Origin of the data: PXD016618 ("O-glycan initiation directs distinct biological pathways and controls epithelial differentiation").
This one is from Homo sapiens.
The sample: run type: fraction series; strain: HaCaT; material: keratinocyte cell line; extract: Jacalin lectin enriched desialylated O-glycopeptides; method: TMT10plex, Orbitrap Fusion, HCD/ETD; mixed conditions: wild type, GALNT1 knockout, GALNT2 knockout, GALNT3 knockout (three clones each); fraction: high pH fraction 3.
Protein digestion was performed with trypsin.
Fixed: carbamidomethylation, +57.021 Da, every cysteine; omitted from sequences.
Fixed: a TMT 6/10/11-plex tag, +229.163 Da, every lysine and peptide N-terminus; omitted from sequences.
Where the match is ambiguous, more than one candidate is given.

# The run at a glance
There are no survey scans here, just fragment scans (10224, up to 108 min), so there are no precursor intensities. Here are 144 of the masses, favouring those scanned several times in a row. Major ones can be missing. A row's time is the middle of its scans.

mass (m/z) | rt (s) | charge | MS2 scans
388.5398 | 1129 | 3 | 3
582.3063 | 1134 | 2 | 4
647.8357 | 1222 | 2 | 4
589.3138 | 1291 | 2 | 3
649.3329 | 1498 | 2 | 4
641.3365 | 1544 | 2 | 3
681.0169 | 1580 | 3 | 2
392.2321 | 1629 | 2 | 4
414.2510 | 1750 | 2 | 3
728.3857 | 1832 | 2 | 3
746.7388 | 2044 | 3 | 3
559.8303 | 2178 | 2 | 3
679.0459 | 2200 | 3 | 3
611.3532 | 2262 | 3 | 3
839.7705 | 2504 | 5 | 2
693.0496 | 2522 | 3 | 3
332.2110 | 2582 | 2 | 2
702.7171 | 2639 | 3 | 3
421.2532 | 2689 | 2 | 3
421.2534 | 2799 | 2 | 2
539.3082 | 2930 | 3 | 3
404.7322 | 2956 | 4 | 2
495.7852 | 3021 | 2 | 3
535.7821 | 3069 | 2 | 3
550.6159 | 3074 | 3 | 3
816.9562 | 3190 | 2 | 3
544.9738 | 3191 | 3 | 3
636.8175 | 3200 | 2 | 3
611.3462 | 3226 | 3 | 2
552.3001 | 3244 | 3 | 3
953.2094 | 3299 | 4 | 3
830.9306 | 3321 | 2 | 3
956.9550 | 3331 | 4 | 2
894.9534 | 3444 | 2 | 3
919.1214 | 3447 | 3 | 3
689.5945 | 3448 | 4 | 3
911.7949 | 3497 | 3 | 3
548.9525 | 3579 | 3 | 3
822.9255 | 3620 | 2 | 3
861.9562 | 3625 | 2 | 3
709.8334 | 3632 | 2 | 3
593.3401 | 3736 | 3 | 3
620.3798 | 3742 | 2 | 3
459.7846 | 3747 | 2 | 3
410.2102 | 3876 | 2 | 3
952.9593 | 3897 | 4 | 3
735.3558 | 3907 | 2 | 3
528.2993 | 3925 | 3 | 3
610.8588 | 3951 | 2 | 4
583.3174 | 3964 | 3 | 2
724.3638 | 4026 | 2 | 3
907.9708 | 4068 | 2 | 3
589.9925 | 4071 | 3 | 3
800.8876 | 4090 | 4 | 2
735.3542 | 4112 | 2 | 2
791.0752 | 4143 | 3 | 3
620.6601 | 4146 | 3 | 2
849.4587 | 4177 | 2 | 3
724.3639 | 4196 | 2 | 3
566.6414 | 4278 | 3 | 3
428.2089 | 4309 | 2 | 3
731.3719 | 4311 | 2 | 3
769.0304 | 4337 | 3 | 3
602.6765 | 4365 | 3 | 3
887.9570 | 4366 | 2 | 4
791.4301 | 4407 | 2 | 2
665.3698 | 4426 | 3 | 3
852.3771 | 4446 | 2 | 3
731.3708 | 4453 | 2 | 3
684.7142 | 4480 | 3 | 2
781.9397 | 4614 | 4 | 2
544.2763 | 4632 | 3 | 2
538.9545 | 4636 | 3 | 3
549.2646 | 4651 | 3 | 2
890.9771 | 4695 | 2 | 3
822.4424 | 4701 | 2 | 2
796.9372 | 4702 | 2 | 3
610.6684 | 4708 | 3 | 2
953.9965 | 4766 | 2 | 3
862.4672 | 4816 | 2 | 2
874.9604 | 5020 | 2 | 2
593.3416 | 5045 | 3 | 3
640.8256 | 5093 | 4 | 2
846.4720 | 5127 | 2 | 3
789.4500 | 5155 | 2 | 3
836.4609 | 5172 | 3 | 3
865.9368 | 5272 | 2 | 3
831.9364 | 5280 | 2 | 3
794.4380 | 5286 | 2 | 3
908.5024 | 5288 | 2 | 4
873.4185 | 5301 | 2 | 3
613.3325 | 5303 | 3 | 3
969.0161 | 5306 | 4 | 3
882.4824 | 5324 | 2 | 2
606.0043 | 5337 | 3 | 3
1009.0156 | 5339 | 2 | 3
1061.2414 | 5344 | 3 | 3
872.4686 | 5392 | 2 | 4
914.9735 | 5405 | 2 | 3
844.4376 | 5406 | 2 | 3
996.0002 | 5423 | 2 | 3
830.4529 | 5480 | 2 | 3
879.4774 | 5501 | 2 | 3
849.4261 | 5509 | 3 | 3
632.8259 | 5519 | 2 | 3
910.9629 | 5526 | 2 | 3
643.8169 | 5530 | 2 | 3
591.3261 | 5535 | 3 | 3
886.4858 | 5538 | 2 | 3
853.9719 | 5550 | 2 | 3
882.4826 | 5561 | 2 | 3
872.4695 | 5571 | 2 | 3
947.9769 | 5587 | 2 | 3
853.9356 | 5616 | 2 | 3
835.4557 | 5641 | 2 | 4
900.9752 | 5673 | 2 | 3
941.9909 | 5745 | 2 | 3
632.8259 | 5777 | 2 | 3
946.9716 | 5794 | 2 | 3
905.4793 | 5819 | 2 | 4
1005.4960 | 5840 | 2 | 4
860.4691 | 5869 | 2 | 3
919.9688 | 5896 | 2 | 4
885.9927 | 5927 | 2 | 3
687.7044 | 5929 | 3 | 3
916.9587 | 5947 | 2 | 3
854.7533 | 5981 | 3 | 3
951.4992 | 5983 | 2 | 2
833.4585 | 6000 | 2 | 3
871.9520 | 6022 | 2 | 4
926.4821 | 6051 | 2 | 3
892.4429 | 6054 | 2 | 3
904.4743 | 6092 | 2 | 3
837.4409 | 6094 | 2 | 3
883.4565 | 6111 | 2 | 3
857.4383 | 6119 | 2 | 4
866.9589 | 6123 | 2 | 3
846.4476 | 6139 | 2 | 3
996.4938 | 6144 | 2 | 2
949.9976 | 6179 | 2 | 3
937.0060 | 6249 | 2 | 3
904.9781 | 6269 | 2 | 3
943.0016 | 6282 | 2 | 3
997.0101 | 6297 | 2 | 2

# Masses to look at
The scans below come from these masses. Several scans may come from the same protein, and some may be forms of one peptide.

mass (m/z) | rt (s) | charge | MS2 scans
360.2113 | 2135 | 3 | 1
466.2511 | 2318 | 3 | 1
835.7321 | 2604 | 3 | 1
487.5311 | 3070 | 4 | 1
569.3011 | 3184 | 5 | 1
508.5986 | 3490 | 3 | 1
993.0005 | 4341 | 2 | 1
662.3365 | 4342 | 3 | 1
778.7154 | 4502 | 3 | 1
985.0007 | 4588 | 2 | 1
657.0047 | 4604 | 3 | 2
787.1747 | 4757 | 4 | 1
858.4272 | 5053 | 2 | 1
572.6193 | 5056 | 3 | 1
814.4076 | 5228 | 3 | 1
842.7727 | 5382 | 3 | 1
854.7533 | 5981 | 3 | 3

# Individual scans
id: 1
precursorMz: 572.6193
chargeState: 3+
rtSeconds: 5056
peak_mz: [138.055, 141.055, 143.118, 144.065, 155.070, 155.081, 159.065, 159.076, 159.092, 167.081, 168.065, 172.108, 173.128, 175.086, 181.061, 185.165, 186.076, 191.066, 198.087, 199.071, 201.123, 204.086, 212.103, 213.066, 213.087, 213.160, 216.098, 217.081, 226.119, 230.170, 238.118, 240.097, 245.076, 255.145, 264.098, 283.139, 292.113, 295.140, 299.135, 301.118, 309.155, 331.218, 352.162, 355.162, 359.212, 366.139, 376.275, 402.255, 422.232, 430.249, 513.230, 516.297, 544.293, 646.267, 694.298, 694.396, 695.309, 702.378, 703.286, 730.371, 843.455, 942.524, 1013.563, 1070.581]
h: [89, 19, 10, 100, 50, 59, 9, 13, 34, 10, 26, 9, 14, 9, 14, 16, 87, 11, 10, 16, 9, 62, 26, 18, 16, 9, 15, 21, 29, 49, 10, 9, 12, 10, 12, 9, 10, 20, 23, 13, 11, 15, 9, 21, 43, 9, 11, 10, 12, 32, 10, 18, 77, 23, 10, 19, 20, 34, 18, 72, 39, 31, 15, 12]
Fragment matches: y2 +GD at 191.07 | y3 +T at 292.11 | y7 at 646.27 | y8 +G at 703.29 | b1 +E at 359.21 | b2 +A at 430.25 | b3 +N at 544.29 | b4 +W at 730.37 | b5 +L at 843.46 | b6 +V at 942.52 | b7 +A at 1013.56 | b8 +G at 1070.58 | a1 at 331.22 | a2 at 402.26 | a3 at 516.30 | a4 at 702.38 | int(GPG) at 212.10 | int(AGP) at 226.12 | int(AGPG) at 283.14 | int(PGAE) at 355.16 | int(PGAETG) at 513.23 | immonium W at 159.09 | tag ion at 230.17
Best candidate: EANWLVAGPGAETGD [firm, 99%]
Source protein: Solute carrier family 38 member 10 (SLC38A10, Q9HBR0)

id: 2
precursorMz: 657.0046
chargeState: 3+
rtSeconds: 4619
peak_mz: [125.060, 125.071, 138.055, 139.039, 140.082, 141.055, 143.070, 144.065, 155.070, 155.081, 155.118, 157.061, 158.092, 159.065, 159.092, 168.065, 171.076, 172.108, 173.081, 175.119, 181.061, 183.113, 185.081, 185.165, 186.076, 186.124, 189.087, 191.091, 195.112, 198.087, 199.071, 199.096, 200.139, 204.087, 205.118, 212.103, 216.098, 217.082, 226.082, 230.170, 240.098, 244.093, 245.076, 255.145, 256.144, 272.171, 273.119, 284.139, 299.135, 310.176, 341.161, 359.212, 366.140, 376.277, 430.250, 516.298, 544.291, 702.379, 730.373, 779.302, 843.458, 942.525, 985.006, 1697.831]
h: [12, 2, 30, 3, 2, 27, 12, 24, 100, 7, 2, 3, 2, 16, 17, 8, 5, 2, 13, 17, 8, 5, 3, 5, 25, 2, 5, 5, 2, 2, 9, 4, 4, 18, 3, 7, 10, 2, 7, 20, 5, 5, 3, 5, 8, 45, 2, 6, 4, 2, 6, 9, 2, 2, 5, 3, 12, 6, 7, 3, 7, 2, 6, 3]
Against scan 1, this peptide measures about 253.16 Da heavier. Recurring here: scan 1's b1, b2, b3, b4, b5 and b6.
Fragment matches: y1 +R at 175.12 | y2 +P at 272.17 | b1 +E at 359.21 | b2 +A at 430.25 | b3 +N at 544.29 | b4 +W at 730.37 | b5 +L at 843.46 | b6 +V at 942.53 | b15 at 1697.83 | y1-NH3 at 158.09 | y2-NH3 at 255.15 | a3 at 516.30 | a4 at 702.38 | precursor^2 at 985.01 | int(GPG) at 212.10 | immonium W at 159.09 | tag ion at 230.17
Best candidate: EANWLVAGPGAETGDPR [firm, 99%]
Source protein: Solute carrier family 38 member 10 (SLC38A10, Q9HBR0)

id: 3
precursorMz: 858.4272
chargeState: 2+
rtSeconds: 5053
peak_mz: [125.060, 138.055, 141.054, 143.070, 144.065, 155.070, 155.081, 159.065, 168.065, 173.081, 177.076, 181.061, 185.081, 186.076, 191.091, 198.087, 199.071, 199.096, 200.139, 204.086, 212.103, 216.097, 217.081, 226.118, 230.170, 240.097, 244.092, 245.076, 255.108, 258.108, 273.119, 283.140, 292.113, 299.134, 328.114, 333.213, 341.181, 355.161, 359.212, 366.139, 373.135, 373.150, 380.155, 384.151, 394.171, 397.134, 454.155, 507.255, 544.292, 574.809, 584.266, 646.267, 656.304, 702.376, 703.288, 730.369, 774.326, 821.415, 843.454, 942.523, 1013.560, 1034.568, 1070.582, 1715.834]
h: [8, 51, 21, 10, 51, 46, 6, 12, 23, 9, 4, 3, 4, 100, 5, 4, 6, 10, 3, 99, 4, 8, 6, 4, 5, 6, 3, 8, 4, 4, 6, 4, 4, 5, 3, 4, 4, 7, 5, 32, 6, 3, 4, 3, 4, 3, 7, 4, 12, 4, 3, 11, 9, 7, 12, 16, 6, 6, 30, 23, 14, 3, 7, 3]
The same neutral mass as scan 1, in a different charge state and at about the same time. The peaks in common include scan 1's b4, b5, b6, b7, b8, y3, y7 and y8.
Fragment matches: y3 +TGD at 292.11 | y7 at 646.27 | y8 +G at 703.29 | y9 +A at 774.33 | b1 +E at 359.21 | b3 +AN at 544.29 | b4 +W at 730.37 | b5 +L at 843.45 | b6 +V at 942.52 | b7 +A at 1013.56 | b8 +G at 1070.58 | a4 at 702.38 | precursor at 1715.83 | tag ion at 230.17
Best candidate: EANWLVAGPGAETGD [firm, 99%]
Source protein: Solute carrier family 38 member 10 (SLC38A10, Q9HBR0)

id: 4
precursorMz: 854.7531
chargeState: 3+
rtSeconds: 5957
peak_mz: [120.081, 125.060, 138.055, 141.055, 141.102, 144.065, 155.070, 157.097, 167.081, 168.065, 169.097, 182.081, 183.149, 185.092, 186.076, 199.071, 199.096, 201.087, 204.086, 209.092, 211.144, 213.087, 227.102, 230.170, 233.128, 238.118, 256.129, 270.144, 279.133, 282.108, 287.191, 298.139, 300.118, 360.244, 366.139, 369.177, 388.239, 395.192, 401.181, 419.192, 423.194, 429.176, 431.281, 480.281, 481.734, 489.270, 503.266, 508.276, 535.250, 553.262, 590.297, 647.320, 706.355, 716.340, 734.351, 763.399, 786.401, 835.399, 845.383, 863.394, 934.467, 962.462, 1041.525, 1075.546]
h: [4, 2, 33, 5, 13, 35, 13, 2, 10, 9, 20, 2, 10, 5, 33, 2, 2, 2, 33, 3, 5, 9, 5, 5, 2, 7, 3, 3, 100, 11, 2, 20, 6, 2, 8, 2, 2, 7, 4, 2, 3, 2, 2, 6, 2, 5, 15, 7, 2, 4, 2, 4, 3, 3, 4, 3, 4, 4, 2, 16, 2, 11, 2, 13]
Fragment matches: nothing assigned
Best candidate: no peptide assigned

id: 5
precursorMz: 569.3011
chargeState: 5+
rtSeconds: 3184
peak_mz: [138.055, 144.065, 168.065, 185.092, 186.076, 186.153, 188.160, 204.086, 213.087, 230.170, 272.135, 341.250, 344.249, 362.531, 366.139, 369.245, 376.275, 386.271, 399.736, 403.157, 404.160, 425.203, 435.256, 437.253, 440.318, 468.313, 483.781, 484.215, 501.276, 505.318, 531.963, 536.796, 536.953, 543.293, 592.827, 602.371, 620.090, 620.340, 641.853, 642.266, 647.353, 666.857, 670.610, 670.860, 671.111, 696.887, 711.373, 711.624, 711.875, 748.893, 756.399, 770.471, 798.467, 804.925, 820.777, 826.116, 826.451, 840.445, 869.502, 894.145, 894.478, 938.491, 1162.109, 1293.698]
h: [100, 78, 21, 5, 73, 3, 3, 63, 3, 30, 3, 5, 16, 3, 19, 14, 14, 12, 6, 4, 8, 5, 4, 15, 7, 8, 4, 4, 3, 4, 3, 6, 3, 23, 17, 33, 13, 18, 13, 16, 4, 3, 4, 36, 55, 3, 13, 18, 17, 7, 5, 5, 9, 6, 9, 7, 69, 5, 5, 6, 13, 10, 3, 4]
Fragment matches: y1 +K at 376.28 | y2 +E at 505.32 | y3 +P at 602.37 | y5^2 +RD at 437.25 | y7^2 +PD at 543.29 | y7^3 at 362.53 | y8^2 +V at 592.83 | y11^2 +PTE at 756.40 | y12^2 +P at 804.93 | y12^3 at 536.95 | y13^2 +A at 840.45 | b1 +R at 386.27 | b5 at 798.47 | b5^2 at 399.74 | b6 +A at 869.50 | b6^2 at 435.26 | b7^2 +P at 483.78 | b10 +PTE at 1293.70 | b10^2 at 647.35 | b11^2 +V at 696.89 | b15^2 at 938.49 | b2-NH3 at 468.31 | a5 at 770.47 | HexNAc fragment oxonium at 138.06 | HexNAc fragment oxonium at 144.07 | HexNAc-2H2O oxonium at 168.07 | HexNAc-H2O oxonium at 186.08 | HexNAc oxonium at 204.09 | HexHexNAc oxonium at 366.14 | Y0^4 at 620.09 | Y1^4 at 670.86 | Y0^3 at 826.45 | Y1^3 at 894.15 | precursor^4 at 711.37 | int(PS) at 185.09 | int(PD) at 213.09 | int(DR) at 272.14 | int(PPTE) at 425.20 | int(PDRD) at 484.22 | tag ion at 230.17 | Y0^4 iso1 at 620.34 | Y1^4 iso1 at 671.11 | precursor^4 iso1 at 711.62 | precursor^4 iso2 at 711.88 | Y1^3 iso1 at 894.48
Best candidate: RVPSEAPPTEVPDRDPEK, carrying O-linked sugar of composition HexNAc1Hex1 (+365.132 Da) at an undetermined site [good, 90%]
Source protein: Dystroglycan 1 (DAG1, Q14118)

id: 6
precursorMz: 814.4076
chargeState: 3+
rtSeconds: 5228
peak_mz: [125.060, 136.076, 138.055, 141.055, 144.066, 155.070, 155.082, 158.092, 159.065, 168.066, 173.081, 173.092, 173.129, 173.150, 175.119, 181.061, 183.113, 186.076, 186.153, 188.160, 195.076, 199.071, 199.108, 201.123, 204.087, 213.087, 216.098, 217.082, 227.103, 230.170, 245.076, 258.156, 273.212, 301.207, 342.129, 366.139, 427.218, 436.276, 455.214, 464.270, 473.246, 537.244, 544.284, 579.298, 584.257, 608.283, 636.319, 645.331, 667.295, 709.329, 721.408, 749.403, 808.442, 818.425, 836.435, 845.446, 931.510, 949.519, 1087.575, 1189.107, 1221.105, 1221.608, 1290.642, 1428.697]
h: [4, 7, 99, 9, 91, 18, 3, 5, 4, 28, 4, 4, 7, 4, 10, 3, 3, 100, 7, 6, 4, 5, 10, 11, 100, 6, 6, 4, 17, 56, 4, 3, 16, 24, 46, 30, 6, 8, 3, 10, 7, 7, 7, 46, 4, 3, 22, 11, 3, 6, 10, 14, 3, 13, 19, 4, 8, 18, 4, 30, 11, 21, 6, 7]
Fragment matches: y1 +R at 175.12 | y4 +SQM(+15.99) at 537.24 | y5 +A at 608.28 | y6 +T at 709.33 | b1 +A at 301.21 | b2 +Y at 464.27 | b3 +D at 579.30 | b4 +G at 636.32 | b5 +L at 749.40 | b6 +S at 836.44 | b7 +L at 949.52 | b10 +PED at 1290.64 | y1-NH3 at 158.09 | y2-CH4SO at 258.16 | y4-CH4SO at 473.25 | y5-CH4SO at 544.28 | y6-CH4SO at 645.33 | y8-CH4SO at 845.45 | y10-CH4SO at 1087.58 | y13-CH4SO at 1428.70 | b6-H2O at 818.43 | b7-H2O at 931.51 | a1 at 273.21 | a2 at 436.28 | a5 at 721.41 | a6 at 808.44 | precursor^2 at 1221.11 | int(PED) at 342.13 | int(SLPE) at 427.22 | int(LPED) at 455.21 | int(PEDIE) at 584.26 | immonium Y at 136.08 | tag ion at 230.17 | precursor^2 iso1 at 1221.61
Best candidate: AYDGLSLPEDIETVTASQM(+15.99)R [firm, 99%]
Source protein: Basement membrane-specific heparan sulfate proteoglycan core protein (HSPG2, P98160)

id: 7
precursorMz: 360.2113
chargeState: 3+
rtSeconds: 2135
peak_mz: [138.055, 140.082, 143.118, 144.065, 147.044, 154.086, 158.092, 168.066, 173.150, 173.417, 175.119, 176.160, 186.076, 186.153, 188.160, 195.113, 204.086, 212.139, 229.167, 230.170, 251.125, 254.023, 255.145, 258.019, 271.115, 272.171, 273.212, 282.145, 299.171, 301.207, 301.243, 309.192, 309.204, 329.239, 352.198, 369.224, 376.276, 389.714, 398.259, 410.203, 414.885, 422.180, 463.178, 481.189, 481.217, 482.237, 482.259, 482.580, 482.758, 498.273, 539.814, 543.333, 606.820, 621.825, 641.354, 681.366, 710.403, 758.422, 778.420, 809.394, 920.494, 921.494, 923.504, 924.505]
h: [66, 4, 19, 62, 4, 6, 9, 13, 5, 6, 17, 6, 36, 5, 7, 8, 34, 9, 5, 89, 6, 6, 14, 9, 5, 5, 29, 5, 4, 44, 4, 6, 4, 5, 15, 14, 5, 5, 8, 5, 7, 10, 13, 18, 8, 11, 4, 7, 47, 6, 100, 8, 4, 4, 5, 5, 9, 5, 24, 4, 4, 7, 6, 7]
Fragment matches: y1 +R at 175.12 | y2 +P at 272.17 | y3 +P at 369.22 | y6 +PSQ at 681.37 | y7 +P at 778.42 | y7^2 at 389.71 | b1 +A at 301.21 | b2 +P at 398.26 | b5 +PSQ at 710.40 | y1-NH3 at 158.09 | y2-NH3 at 255.15 | y3-NH3 at 352.20 | a1 at 273.21 | precursor^2 at 539.81 | int(PPS) at 282.15 | int(PPSQ) at 410.20 | tag ion at 230.17
Best candidate: APPSQPPR [good, 95%]
Source protein: Contactin-1 (CNTN1, Q12860)

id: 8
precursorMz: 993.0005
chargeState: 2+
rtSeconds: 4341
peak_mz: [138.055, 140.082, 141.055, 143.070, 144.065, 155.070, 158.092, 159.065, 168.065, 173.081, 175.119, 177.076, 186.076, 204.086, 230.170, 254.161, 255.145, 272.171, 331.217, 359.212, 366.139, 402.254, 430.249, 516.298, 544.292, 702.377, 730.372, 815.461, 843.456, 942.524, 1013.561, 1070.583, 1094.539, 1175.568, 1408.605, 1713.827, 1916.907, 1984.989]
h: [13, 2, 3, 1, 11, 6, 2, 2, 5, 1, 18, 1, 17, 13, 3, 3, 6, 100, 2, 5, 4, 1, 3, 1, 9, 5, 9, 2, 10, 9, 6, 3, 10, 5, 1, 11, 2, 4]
Against scan 2, the neutral mass is about 15.99 Da heavier. The peaks in common include that scan's b1, b2, b3, b4, b5, b6, y1 and y2. Shifted by that mass: that scan's b15 to 1713.83.
Fragment matches: y1 +R at 175.12 | y2 +P at 272.17 | b1 +E at 359.21 | b2 +A at 430.25 | b3 +N at 544.29 | b4 +W at 730.37 | b5 +L at 843.46 | b6 +V at 942.52 | b7 +A at 1013.56 | b8 +G at 1070.58 | b15 at 1713.83 | y1-NH3 at 158.09 | y2-H2O at 254.16 | y2-NH3 at 255.15 | a1 at 331.22 | a2 at 402.25 | a3 at 516.30 | a4 at 702.38 | a5 at 815.46 | precursor at 1984.99 | tag ion at 230.17
Best candidate: EANWLVAGP(+15.99)GAETGDPR [fair, 65%]
Source protein: Solute carrier family 38 member 10 (SLC38A10, Q9HBR0), if the peptide is right

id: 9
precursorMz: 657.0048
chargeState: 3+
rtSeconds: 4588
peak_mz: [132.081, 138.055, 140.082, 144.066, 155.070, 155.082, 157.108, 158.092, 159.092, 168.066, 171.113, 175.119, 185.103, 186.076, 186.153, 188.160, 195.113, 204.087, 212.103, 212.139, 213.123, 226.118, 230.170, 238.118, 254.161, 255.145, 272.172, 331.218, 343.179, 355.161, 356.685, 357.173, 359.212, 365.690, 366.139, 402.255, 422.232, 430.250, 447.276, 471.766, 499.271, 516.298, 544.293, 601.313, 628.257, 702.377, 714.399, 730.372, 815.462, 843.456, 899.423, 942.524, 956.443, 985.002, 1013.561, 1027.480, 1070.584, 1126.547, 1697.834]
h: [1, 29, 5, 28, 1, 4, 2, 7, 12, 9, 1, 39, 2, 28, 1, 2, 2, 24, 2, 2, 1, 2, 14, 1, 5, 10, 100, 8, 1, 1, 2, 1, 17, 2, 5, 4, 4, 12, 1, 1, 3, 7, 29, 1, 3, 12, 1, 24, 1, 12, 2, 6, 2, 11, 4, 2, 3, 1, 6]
The same precursor as scan 2. Recurring here: scan 2's b2, b3, b4, b5, b6, b15, y1 and y2.
Fragment matches: y1 +R at 175.12 | y2 +P at 272.17 | y9 at 899.42 | y10 +G at 956.44 | y11 +A at 1027.48 | y12 +V at 1126.55 | b1 +E at 359.21 | b2 +A at 430.25 | b3 +N at 544.29 | b4 +W at 730.37 | b5 +L at 843.46 | b6 +V at 942.52 | b7 +A at 1013.56 | b8 +G at 1070.58 | b15 at 1697.83 | y1-H2O at 157.11 | y1-NH3 at 158.09 | y2-H2O at 254.16 | y2-NH3 at 255.15 | a1 at 331.22 | a2 at 402.26 | a3 at 516.30 | a4 at 702.38 | a5 at 815.46 | precursor^2 at 985.00 | int(GP) at 155.08 | int(VA) at 171.11 | int(GPG) at 212.10 | int(AGP) at 226.12 | int(PGAE) at 355.16 | immonium W at 159.09 | tag ion at 230.17
Best candidate: EANWLVAGPGAETGDPR [firm, 99%]
Source protein: Solute carrier family 38 member 10 (SLC38A10, Q9HBR0)

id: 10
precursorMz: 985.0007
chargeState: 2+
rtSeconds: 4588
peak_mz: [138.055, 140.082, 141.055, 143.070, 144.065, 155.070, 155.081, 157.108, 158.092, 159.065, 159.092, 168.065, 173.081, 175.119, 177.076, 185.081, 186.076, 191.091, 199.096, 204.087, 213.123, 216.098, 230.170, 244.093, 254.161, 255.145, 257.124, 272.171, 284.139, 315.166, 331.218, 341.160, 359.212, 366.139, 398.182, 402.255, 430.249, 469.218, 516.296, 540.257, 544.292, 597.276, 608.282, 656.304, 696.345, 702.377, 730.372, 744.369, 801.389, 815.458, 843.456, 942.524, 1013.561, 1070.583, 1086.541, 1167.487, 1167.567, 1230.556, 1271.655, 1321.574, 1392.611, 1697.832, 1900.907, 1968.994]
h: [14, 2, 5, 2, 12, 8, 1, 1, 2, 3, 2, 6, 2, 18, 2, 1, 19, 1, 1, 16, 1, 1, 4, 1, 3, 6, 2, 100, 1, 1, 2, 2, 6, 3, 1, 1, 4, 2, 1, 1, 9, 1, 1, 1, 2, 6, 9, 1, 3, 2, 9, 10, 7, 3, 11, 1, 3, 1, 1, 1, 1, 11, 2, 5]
The same neutral mass as scan 2, in a different charge state. The peaks in common include scan 2's b2, b3, b4, b5, b6, b15, y1 and y2.
Fragment matches: y1 +R at 175.12 | y2 +P at 272.17 | b1 +E at 359.21 | b2 +A at 430.25 | b3 +N at 544.29 | b4 +W at 730.37 | b5 +L at 843.46 | b6 +V at 942.52 | b7 +A at 1013.56 | b8 +G at 1070.58 | b15 at 1697.83 | y1-H2O at 157.11 | y1-NH3 at 158.09 | y2-H2O at 254.16 | y2-NH3 at 255.15 | y6-H2O at 656.30 | a1 at 331.22 | a2 at 402.26 | a3 at 516.30 | a4 at 702.38 | a5 at 815.46 | precursor at 1968.99 | int(GP) at 155.08 | immonium W at 159.09 | tag ion at 230.17
Best candidate: EANWLVAGPGAETGDPR [firm, 99%]
Source protein: Solute carrier family 38 member 10 (SLC38A10, Q9HBR0)

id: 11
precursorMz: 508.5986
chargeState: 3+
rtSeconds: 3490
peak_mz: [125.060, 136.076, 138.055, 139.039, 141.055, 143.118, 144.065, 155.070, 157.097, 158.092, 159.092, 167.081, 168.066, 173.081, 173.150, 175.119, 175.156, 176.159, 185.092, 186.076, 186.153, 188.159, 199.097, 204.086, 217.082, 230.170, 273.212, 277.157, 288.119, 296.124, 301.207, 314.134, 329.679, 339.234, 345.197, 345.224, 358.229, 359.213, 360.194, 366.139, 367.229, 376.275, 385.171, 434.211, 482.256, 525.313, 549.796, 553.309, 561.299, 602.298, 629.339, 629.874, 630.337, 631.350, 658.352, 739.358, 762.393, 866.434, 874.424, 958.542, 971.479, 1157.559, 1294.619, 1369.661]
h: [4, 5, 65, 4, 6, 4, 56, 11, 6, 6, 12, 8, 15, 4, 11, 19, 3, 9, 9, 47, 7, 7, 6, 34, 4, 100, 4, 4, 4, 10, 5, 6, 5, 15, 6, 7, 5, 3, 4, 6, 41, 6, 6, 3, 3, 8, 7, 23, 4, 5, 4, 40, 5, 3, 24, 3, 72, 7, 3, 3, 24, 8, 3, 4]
Fragment matches: y1 +R at 175.12 | y3 +AV at 345.22 | y5 +SE at 561.30 | y6 +P at 658.35 | y6^2 at 329.68 | y8 +SE at 874.42 | y9 +P at 971.48 | y10 +W at 1157.56 | b1 +H at 367.23 | b2 +W at 553.31 | b2^2 at 277.16 | b5 +PSE at 866.43 | y1-NH3 at 158.09 | b4-H2O^2 at 360.19 | a1 at 339.23 | a2 at 525.31 | precursor^2 at 762.39 | int(SEA) at 288.12 | int(PSE-H2O) at 296.12 | int(PSE) at 314.13 | int(PSEA) at 385.17 | immonium W at 159.09 | tag ion at 230.17
Best candidate: HWPSEPSEAVR [firm, 99%]
Source protein: Dystroglycan 1 (DAG1, Q14118)

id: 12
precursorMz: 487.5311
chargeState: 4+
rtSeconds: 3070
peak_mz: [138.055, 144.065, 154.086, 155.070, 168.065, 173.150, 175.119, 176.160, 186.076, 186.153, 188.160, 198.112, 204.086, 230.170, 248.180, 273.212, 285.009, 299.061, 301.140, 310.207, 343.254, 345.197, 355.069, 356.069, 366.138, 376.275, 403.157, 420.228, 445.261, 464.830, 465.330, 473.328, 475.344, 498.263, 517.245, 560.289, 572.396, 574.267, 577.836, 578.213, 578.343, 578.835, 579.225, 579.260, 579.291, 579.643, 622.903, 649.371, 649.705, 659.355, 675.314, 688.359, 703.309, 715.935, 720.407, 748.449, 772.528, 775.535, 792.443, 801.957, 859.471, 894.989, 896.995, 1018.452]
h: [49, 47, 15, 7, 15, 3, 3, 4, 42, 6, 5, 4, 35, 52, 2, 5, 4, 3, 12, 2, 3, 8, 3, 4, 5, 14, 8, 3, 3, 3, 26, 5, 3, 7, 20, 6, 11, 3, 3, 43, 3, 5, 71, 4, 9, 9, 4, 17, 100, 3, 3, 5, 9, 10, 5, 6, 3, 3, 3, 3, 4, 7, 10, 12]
Fragment matches: y1 +K at 376.28 | y2 +V at 475.34 | y3 +P at 572.40 | y4^2 +K at 465.33 | y7^2 +VTD at 622.90 | y9^2 +GE at 715.94 | y11^2 +GN(+0.98) at 801.96 | b1 +D at 345.20 | b3 +GN(+0.98) at 517.25 | b4 +G at 574.27 | b5 +E at 703.31 | b8 +VTD at 1018.45 | b9^2 +K at 688.36 | a5 at 675.31 | precursor^3 at 649.71 | tag ion at 230.17
Best candidate: DGN(+0.98)GEVTDKPVK [firm, 98%]
Source protein: Desmoglein-2 (DSG2, Q14126)

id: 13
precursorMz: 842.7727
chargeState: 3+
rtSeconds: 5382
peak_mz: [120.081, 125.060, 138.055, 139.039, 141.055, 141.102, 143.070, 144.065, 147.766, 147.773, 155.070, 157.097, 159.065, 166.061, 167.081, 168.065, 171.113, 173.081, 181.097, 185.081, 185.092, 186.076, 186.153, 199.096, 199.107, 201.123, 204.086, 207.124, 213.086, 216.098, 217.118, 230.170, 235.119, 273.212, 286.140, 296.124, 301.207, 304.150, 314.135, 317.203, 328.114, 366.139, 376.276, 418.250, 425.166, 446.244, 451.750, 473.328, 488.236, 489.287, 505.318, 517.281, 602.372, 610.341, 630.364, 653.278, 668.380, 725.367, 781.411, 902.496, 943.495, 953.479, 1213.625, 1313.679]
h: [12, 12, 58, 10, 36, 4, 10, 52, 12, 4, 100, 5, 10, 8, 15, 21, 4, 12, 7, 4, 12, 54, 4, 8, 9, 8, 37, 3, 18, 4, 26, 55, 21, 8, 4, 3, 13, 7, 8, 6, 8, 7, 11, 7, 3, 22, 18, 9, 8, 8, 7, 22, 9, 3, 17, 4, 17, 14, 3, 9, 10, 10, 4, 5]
Fragment matches: y1 +K at 376.28 | y2 +E at 505.32 | y3 +Y at 668.38 | y5 +PH at 902.50 | y5^2 at 451.75 | b1 +A at 301.21 | b4 +PPD at 610.34 | b5 +D at 725.37 | b7 +LD at 953.48 | b9 +LF at 1213.63 | a1 at 273.21 | immonium F at 120.08 | tag ion at 230.17
Best candidate: APPDDLDLFPTPDPHYEK isolated at M+1 [good, 90%]
Source protein: Heparan-sulfate 6-O-sulfotransferase 1 (HS6ST1, O60243)

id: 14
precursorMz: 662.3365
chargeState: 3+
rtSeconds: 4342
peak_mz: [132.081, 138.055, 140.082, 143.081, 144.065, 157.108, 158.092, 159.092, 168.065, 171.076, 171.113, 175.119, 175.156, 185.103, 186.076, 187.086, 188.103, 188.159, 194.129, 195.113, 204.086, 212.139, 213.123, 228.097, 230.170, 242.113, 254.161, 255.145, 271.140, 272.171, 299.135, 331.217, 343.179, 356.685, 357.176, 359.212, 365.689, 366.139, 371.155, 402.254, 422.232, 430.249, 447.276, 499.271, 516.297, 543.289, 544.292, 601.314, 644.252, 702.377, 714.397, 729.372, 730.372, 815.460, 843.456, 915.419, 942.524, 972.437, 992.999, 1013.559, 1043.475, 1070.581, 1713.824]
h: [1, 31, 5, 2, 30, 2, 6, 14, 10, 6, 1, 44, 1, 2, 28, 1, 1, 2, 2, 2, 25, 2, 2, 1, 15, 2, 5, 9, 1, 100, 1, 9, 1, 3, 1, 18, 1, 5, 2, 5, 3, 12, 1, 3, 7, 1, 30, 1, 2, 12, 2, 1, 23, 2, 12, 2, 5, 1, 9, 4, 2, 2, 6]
Relative to scan 9, this peptide measures about 16.00 Da heavier. Recurring here: that scan's b3, b4, b5, b6, b7, b8, y1 and y2. Shifted by that mass: scan 9's b15 to 1713.82, y9 to 915.42, y10 to 972.44, y11 to 1043.48.
Fragment matches: y1 +R at 175.12 | y2 +P at 272.17 | y9 at 915.42 | y10 +G at 972.44 | y11 +A at 1043.48 | b1 +E at 359.21 | b2 +A at 430.25 | b3 +N at 544.29 | b4 +W at 730.37 | b5 +L at 843.46 | b6 +V at 942.52 | b7 +A at 1013.56 | b8 +G at 1070.58 | b15 at 1713.82 | y1-H2O at 157.11 | y1-NH3 at 158.09 | y2-H2O at 254.16 | y2-NH3 at 255.15 | a1 at 331.22 | a2 at 402.25 | a3 at 516.30 | a4 at 702.38 | a5 at 815.46 | precursor^2 at 993.00 | int(GP(+15.99)-CO) at 143.08 | int(GP(+15.99)) at 171.08 | int(VA) at 171.11 | int(GP(+15.99)G) at 228.10 | int(AGP(+15.99)) at 242.11 | int(AGP(+15.99)G) at 299.14 | int(P(+15.99)GAE) at 371.16 | immonium W at 159.09 | tag ion at 230.17
Best candidate: EANWLVAGP(+15.99)GAETGDPR [fair, 65%]
Source protein: Solute carrier family 38 member 10 (SLC38A10, Q9HBR0), if the peptide is right

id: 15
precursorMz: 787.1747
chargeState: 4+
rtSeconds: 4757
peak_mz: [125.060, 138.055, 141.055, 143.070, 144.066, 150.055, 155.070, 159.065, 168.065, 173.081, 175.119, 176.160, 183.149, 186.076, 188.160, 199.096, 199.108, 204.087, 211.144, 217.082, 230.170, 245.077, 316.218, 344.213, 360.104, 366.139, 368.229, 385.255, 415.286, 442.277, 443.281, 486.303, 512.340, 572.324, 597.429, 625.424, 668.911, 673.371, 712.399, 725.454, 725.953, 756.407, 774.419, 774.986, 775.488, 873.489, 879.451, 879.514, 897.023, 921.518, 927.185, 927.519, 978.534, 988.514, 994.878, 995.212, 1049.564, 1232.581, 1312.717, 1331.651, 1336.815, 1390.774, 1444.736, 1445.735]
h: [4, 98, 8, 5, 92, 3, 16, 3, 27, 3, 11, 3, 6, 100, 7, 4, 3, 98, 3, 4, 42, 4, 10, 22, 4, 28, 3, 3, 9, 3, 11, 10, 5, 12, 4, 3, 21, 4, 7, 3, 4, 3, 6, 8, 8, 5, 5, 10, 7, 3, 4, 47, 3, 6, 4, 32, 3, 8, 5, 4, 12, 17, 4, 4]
Fragment matches: y1 +R at 175.12 | y3 +PL at 385.26 | y4 +T at 486.30 | y6 +PE at 712.40 | y10 at 1336.82 | y10^2 at 668.91 | y11^2 +L at 725.45 | y12^2 +V at 774.99 | y14^2 +ED at 897.02 | b1 +N at 344.21 | b2 +V at 443.28 | b3 +E at 572.32 | b4 +T at 673.37 | b5 +T at 774.42 | b6 +V at 873.49 | b7 +D at 988.51 | b9 +ED at 1232.58 | b10 +V at 1331.65 | b11 +L at 1444.74 | b14^2 +PGK at 978.53 | y3-NH3 at 368.23 | b5-H2O at 756.41 | a1 at 316.22 | a2 at 415.29 | HexNAc fragment oxonium at 138.06 | HexNAc fragment oxonium at 144.07 | HexNAc-2H2O oxonium at 168.07 | HexNAc-H2O oxonium at 186.08 | HexNAc oxonium at 204.09 | HexHexNAc oxonium at 366.14 | Y0^3 at 927.52 | Y1^3 at 995.21 | Y0^2 at 1390.77 | int(LP-CO) at 183.15 | int(TP) at 199.11 | int(LP) at 211.14 | int(DE-CO) at 217.08 | int(DE) at 245.08 | int(DED) at 360.10 | int(PGK) at 512.34 | int(LPGK) at 625.42 | tag ion at 230.17 | y11^2 iso1 at 725.95 | y12^2 iso1 at 775.49 | b11 iso1 at 1445.74
Best candidate: NVETTVDEDVLPGKLPETPLR with O-linked sugar of composition HexNAc1Hex1 (+365.132 Da); the site is not settled [good, 90%]
Source protein: Glycoprotein integral membrane protein 1 (GINM1, Q9NU53)

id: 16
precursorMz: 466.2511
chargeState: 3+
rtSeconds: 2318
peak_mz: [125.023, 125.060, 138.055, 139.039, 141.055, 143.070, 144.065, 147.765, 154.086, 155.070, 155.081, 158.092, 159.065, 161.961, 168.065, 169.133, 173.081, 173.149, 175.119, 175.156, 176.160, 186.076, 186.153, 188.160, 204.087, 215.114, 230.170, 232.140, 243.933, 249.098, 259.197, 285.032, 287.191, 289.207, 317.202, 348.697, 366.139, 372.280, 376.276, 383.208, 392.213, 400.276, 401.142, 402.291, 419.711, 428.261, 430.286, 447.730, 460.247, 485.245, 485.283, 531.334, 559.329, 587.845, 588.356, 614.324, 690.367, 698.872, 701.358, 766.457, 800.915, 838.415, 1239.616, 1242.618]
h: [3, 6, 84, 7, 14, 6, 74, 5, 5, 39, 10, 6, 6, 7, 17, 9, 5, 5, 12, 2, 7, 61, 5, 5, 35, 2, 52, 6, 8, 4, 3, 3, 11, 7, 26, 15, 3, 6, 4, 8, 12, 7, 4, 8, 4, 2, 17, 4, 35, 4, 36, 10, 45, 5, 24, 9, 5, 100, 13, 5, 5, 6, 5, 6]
Fragment matches: y1 +R at 175.12 | y2 +G at 232.14 | y4 +PV at 428.26 | y5 +G at 485.28 | y6 +E at 614.32 | y7 +S at 701.36 | y8 +H at 838.42 | y8^2 at 419.71 | b1 +S at 317.20 | b2 +L at 430.29 | b3 +E at 559.33 | b4^2 +H at 348.70 | b5^2 +S at 392.21 | b7^2 +EG at 485.25 | y1-NH3 at 158.09 | y2-NH3 at 215.11 | b5-H2O^2 at 383.21 | b6-H2O^2 at 447.73 | a1 at 289.21 | a2 at 402.29 | a3 at 531.33 | precursor-H2O^3 at 460.25 | precursor^2 at 698.87 | tag ion at 230.17
Best candidate: SLEHSEGPVGR [firm, 99%]
Source protein: Solute carrier family 38 member 10 (SLC38A10, Q9HBR0)

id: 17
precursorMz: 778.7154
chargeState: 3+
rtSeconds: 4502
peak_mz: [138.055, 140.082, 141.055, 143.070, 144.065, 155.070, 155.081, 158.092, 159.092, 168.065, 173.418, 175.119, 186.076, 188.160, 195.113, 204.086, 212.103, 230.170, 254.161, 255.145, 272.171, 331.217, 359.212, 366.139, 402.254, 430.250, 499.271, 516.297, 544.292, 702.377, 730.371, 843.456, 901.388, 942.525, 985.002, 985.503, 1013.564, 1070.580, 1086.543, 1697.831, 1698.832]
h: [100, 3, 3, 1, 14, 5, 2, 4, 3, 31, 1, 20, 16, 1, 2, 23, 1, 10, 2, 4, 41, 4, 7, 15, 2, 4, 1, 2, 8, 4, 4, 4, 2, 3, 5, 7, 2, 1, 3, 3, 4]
Fragment matches: y1 +R at 175.12 | y2 +P at 272.17 | b1 +E at 359.21 | b2 +A at 430.25 | b3 +N at 544.29 | b4 +W at 730.37 | b5 +L at 843.46 | b6 +V at 942.53 | b7 +A at 1013.56 | b8 +G at 1070.58 | b15 at 1697.83 | y1-NH3 at 158.09 | y2-H2O at 254.16 | y2-NH3 at 255.15 | a1 at 331.22 | a2 at 402.25 | a3 at 516.30 | a4 at 702.38 | HexNAc fragment oxonium at 138.06 | HexNAc fragment oxonium at 144.07 | HexNAc-2H2O oxonium at 168.07 | HexNAc-H2O oxonium at 186.08 | HexNAc oxonium at 204.09 | HexHexNAc oxonium at 366.14 | Y0^2 at 985.00 | Y1^2 at 1086.54 | int(GP) at 155.08 | int(GPG) at 212.10 | immonium W at 159.09 | tag ion at 230.17 | Y0^2 iso1 at 985.50 | b15 iso1 at 1698.83
Best candidate: EANWLVAGPGAET(+365.13)GDPR [good, 90%]
Source protein: Solute carrier family 38 member 10 (SLC38A10, Q9HBR0)

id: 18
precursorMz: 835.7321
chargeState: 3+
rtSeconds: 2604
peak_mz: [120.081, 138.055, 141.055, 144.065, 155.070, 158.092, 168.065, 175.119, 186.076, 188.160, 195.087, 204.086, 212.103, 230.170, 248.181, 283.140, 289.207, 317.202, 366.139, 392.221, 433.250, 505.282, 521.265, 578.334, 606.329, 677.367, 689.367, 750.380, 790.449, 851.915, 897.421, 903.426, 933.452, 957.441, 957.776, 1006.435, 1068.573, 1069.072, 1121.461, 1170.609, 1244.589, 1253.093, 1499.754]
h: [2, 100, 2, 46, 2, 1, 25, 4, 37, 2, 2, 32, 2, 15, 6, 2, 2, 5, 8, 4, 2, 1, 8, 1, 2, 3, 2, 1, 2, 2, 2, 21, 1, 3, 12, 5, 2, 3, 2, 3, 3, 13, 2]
Fragment matches: y1 +R at 175.12 | y9 at 1006.44 | y10 +D at 1121.46 | b1 +S at 317.20 | b3 +TS at 505.28 | b4 +T at 606.33 | b5 +A at 677.37 | b6 +L at 790.45 | b12 at 1499.75 | b12^2 at 750.38 | y1-NH3 at 158.09 | a1 at 289.21 | a4 at 578.33 | precursor^2 at 1253.09 | tag ion at 230.17
Best candidate: STSTALPPREDDSSQSPNACR [good, 90%]
Source protein: Endoplasmic reticulum-Golgi intermediate compartment protein 2 (ERGIC2, Q96RQ1)

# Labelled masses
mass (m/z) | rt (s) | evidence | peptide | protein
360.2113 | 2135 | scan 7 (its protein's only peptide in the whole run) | APPSQPPR | CNTN1 (rests on one peptide)
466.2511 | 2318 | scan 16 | SLEHSEGPVGR | SLC38A10
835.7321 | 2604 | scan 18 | STSTALPPREDDSSQSPNACR | ERGIC2
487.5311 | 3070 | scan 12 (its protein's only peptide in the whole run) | DGN(+0.98)GEVTDKPVK | DSG2 (rests on one peptide)
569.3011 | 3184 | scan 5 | RVPSEAPPTEVPDRDPEK + O-linked sugar of composition HexNAc1Hex1 (+365.132 Da) (site open) | DAG1
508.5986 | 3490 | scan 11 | HWPSEPSEAVR | DAG1
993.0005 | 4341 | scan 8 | EANWLVAGP(+15.99)GAETGDPR (uncertain) | SLC38A10, if the peptide is right
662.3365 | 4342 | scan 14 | EANWLVAGP(+15.99)GAETGDPR (uncertain) | SLC38A10, if the peptide is right
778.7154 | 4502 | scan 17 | EANWLVAGPGAET(+365.13)GDPR | SLC38A10
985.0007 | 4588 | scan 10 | EANWLVAGPGAETGDPR | SLC38A10
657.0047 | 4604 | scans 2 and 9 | EANWLVAGPGAETGDPR | SLC38A10
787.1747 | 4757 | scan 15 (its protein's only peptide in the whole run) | NVETTVDEDVLPGKLPETPLR + O-linked sugar of composition HexNAc1Hex1 (+365.132 Da) (site open) | GINM1 (rests on one peptide)
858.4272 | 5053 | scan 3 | EANWLVAGPGAETGD | SLC38A10
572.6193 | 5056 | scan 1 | EANWLVAGPGAETGD | SLC38A10
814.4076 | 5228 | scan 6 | AYDGLSLPEDIETVTASQM(+15.99)R | HSPG2
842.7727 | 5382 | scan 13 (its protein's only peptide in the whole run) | APPDDLDLFPTPDPHYEK isolated at M+1 | HS6ST1 (rests on one peptide)
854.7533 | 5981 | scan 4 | unassigned | -

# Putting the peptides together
- Scans 1, 2, 3, 9, 10, 16 and 17: 3 peptides of Solute carrier family 38 member 10 (SLC38A10, Q9HBR0). These scans cover residues 802-812 and 909-925 of its 1119 residues. Scans 8 and 14 may belong here too.
- Scans 5 and 11: 2 peptides of Dystroglycan 1 (DAG1, Q14118). These scans cover residues 30-40 and 726-743 of its 895 residues.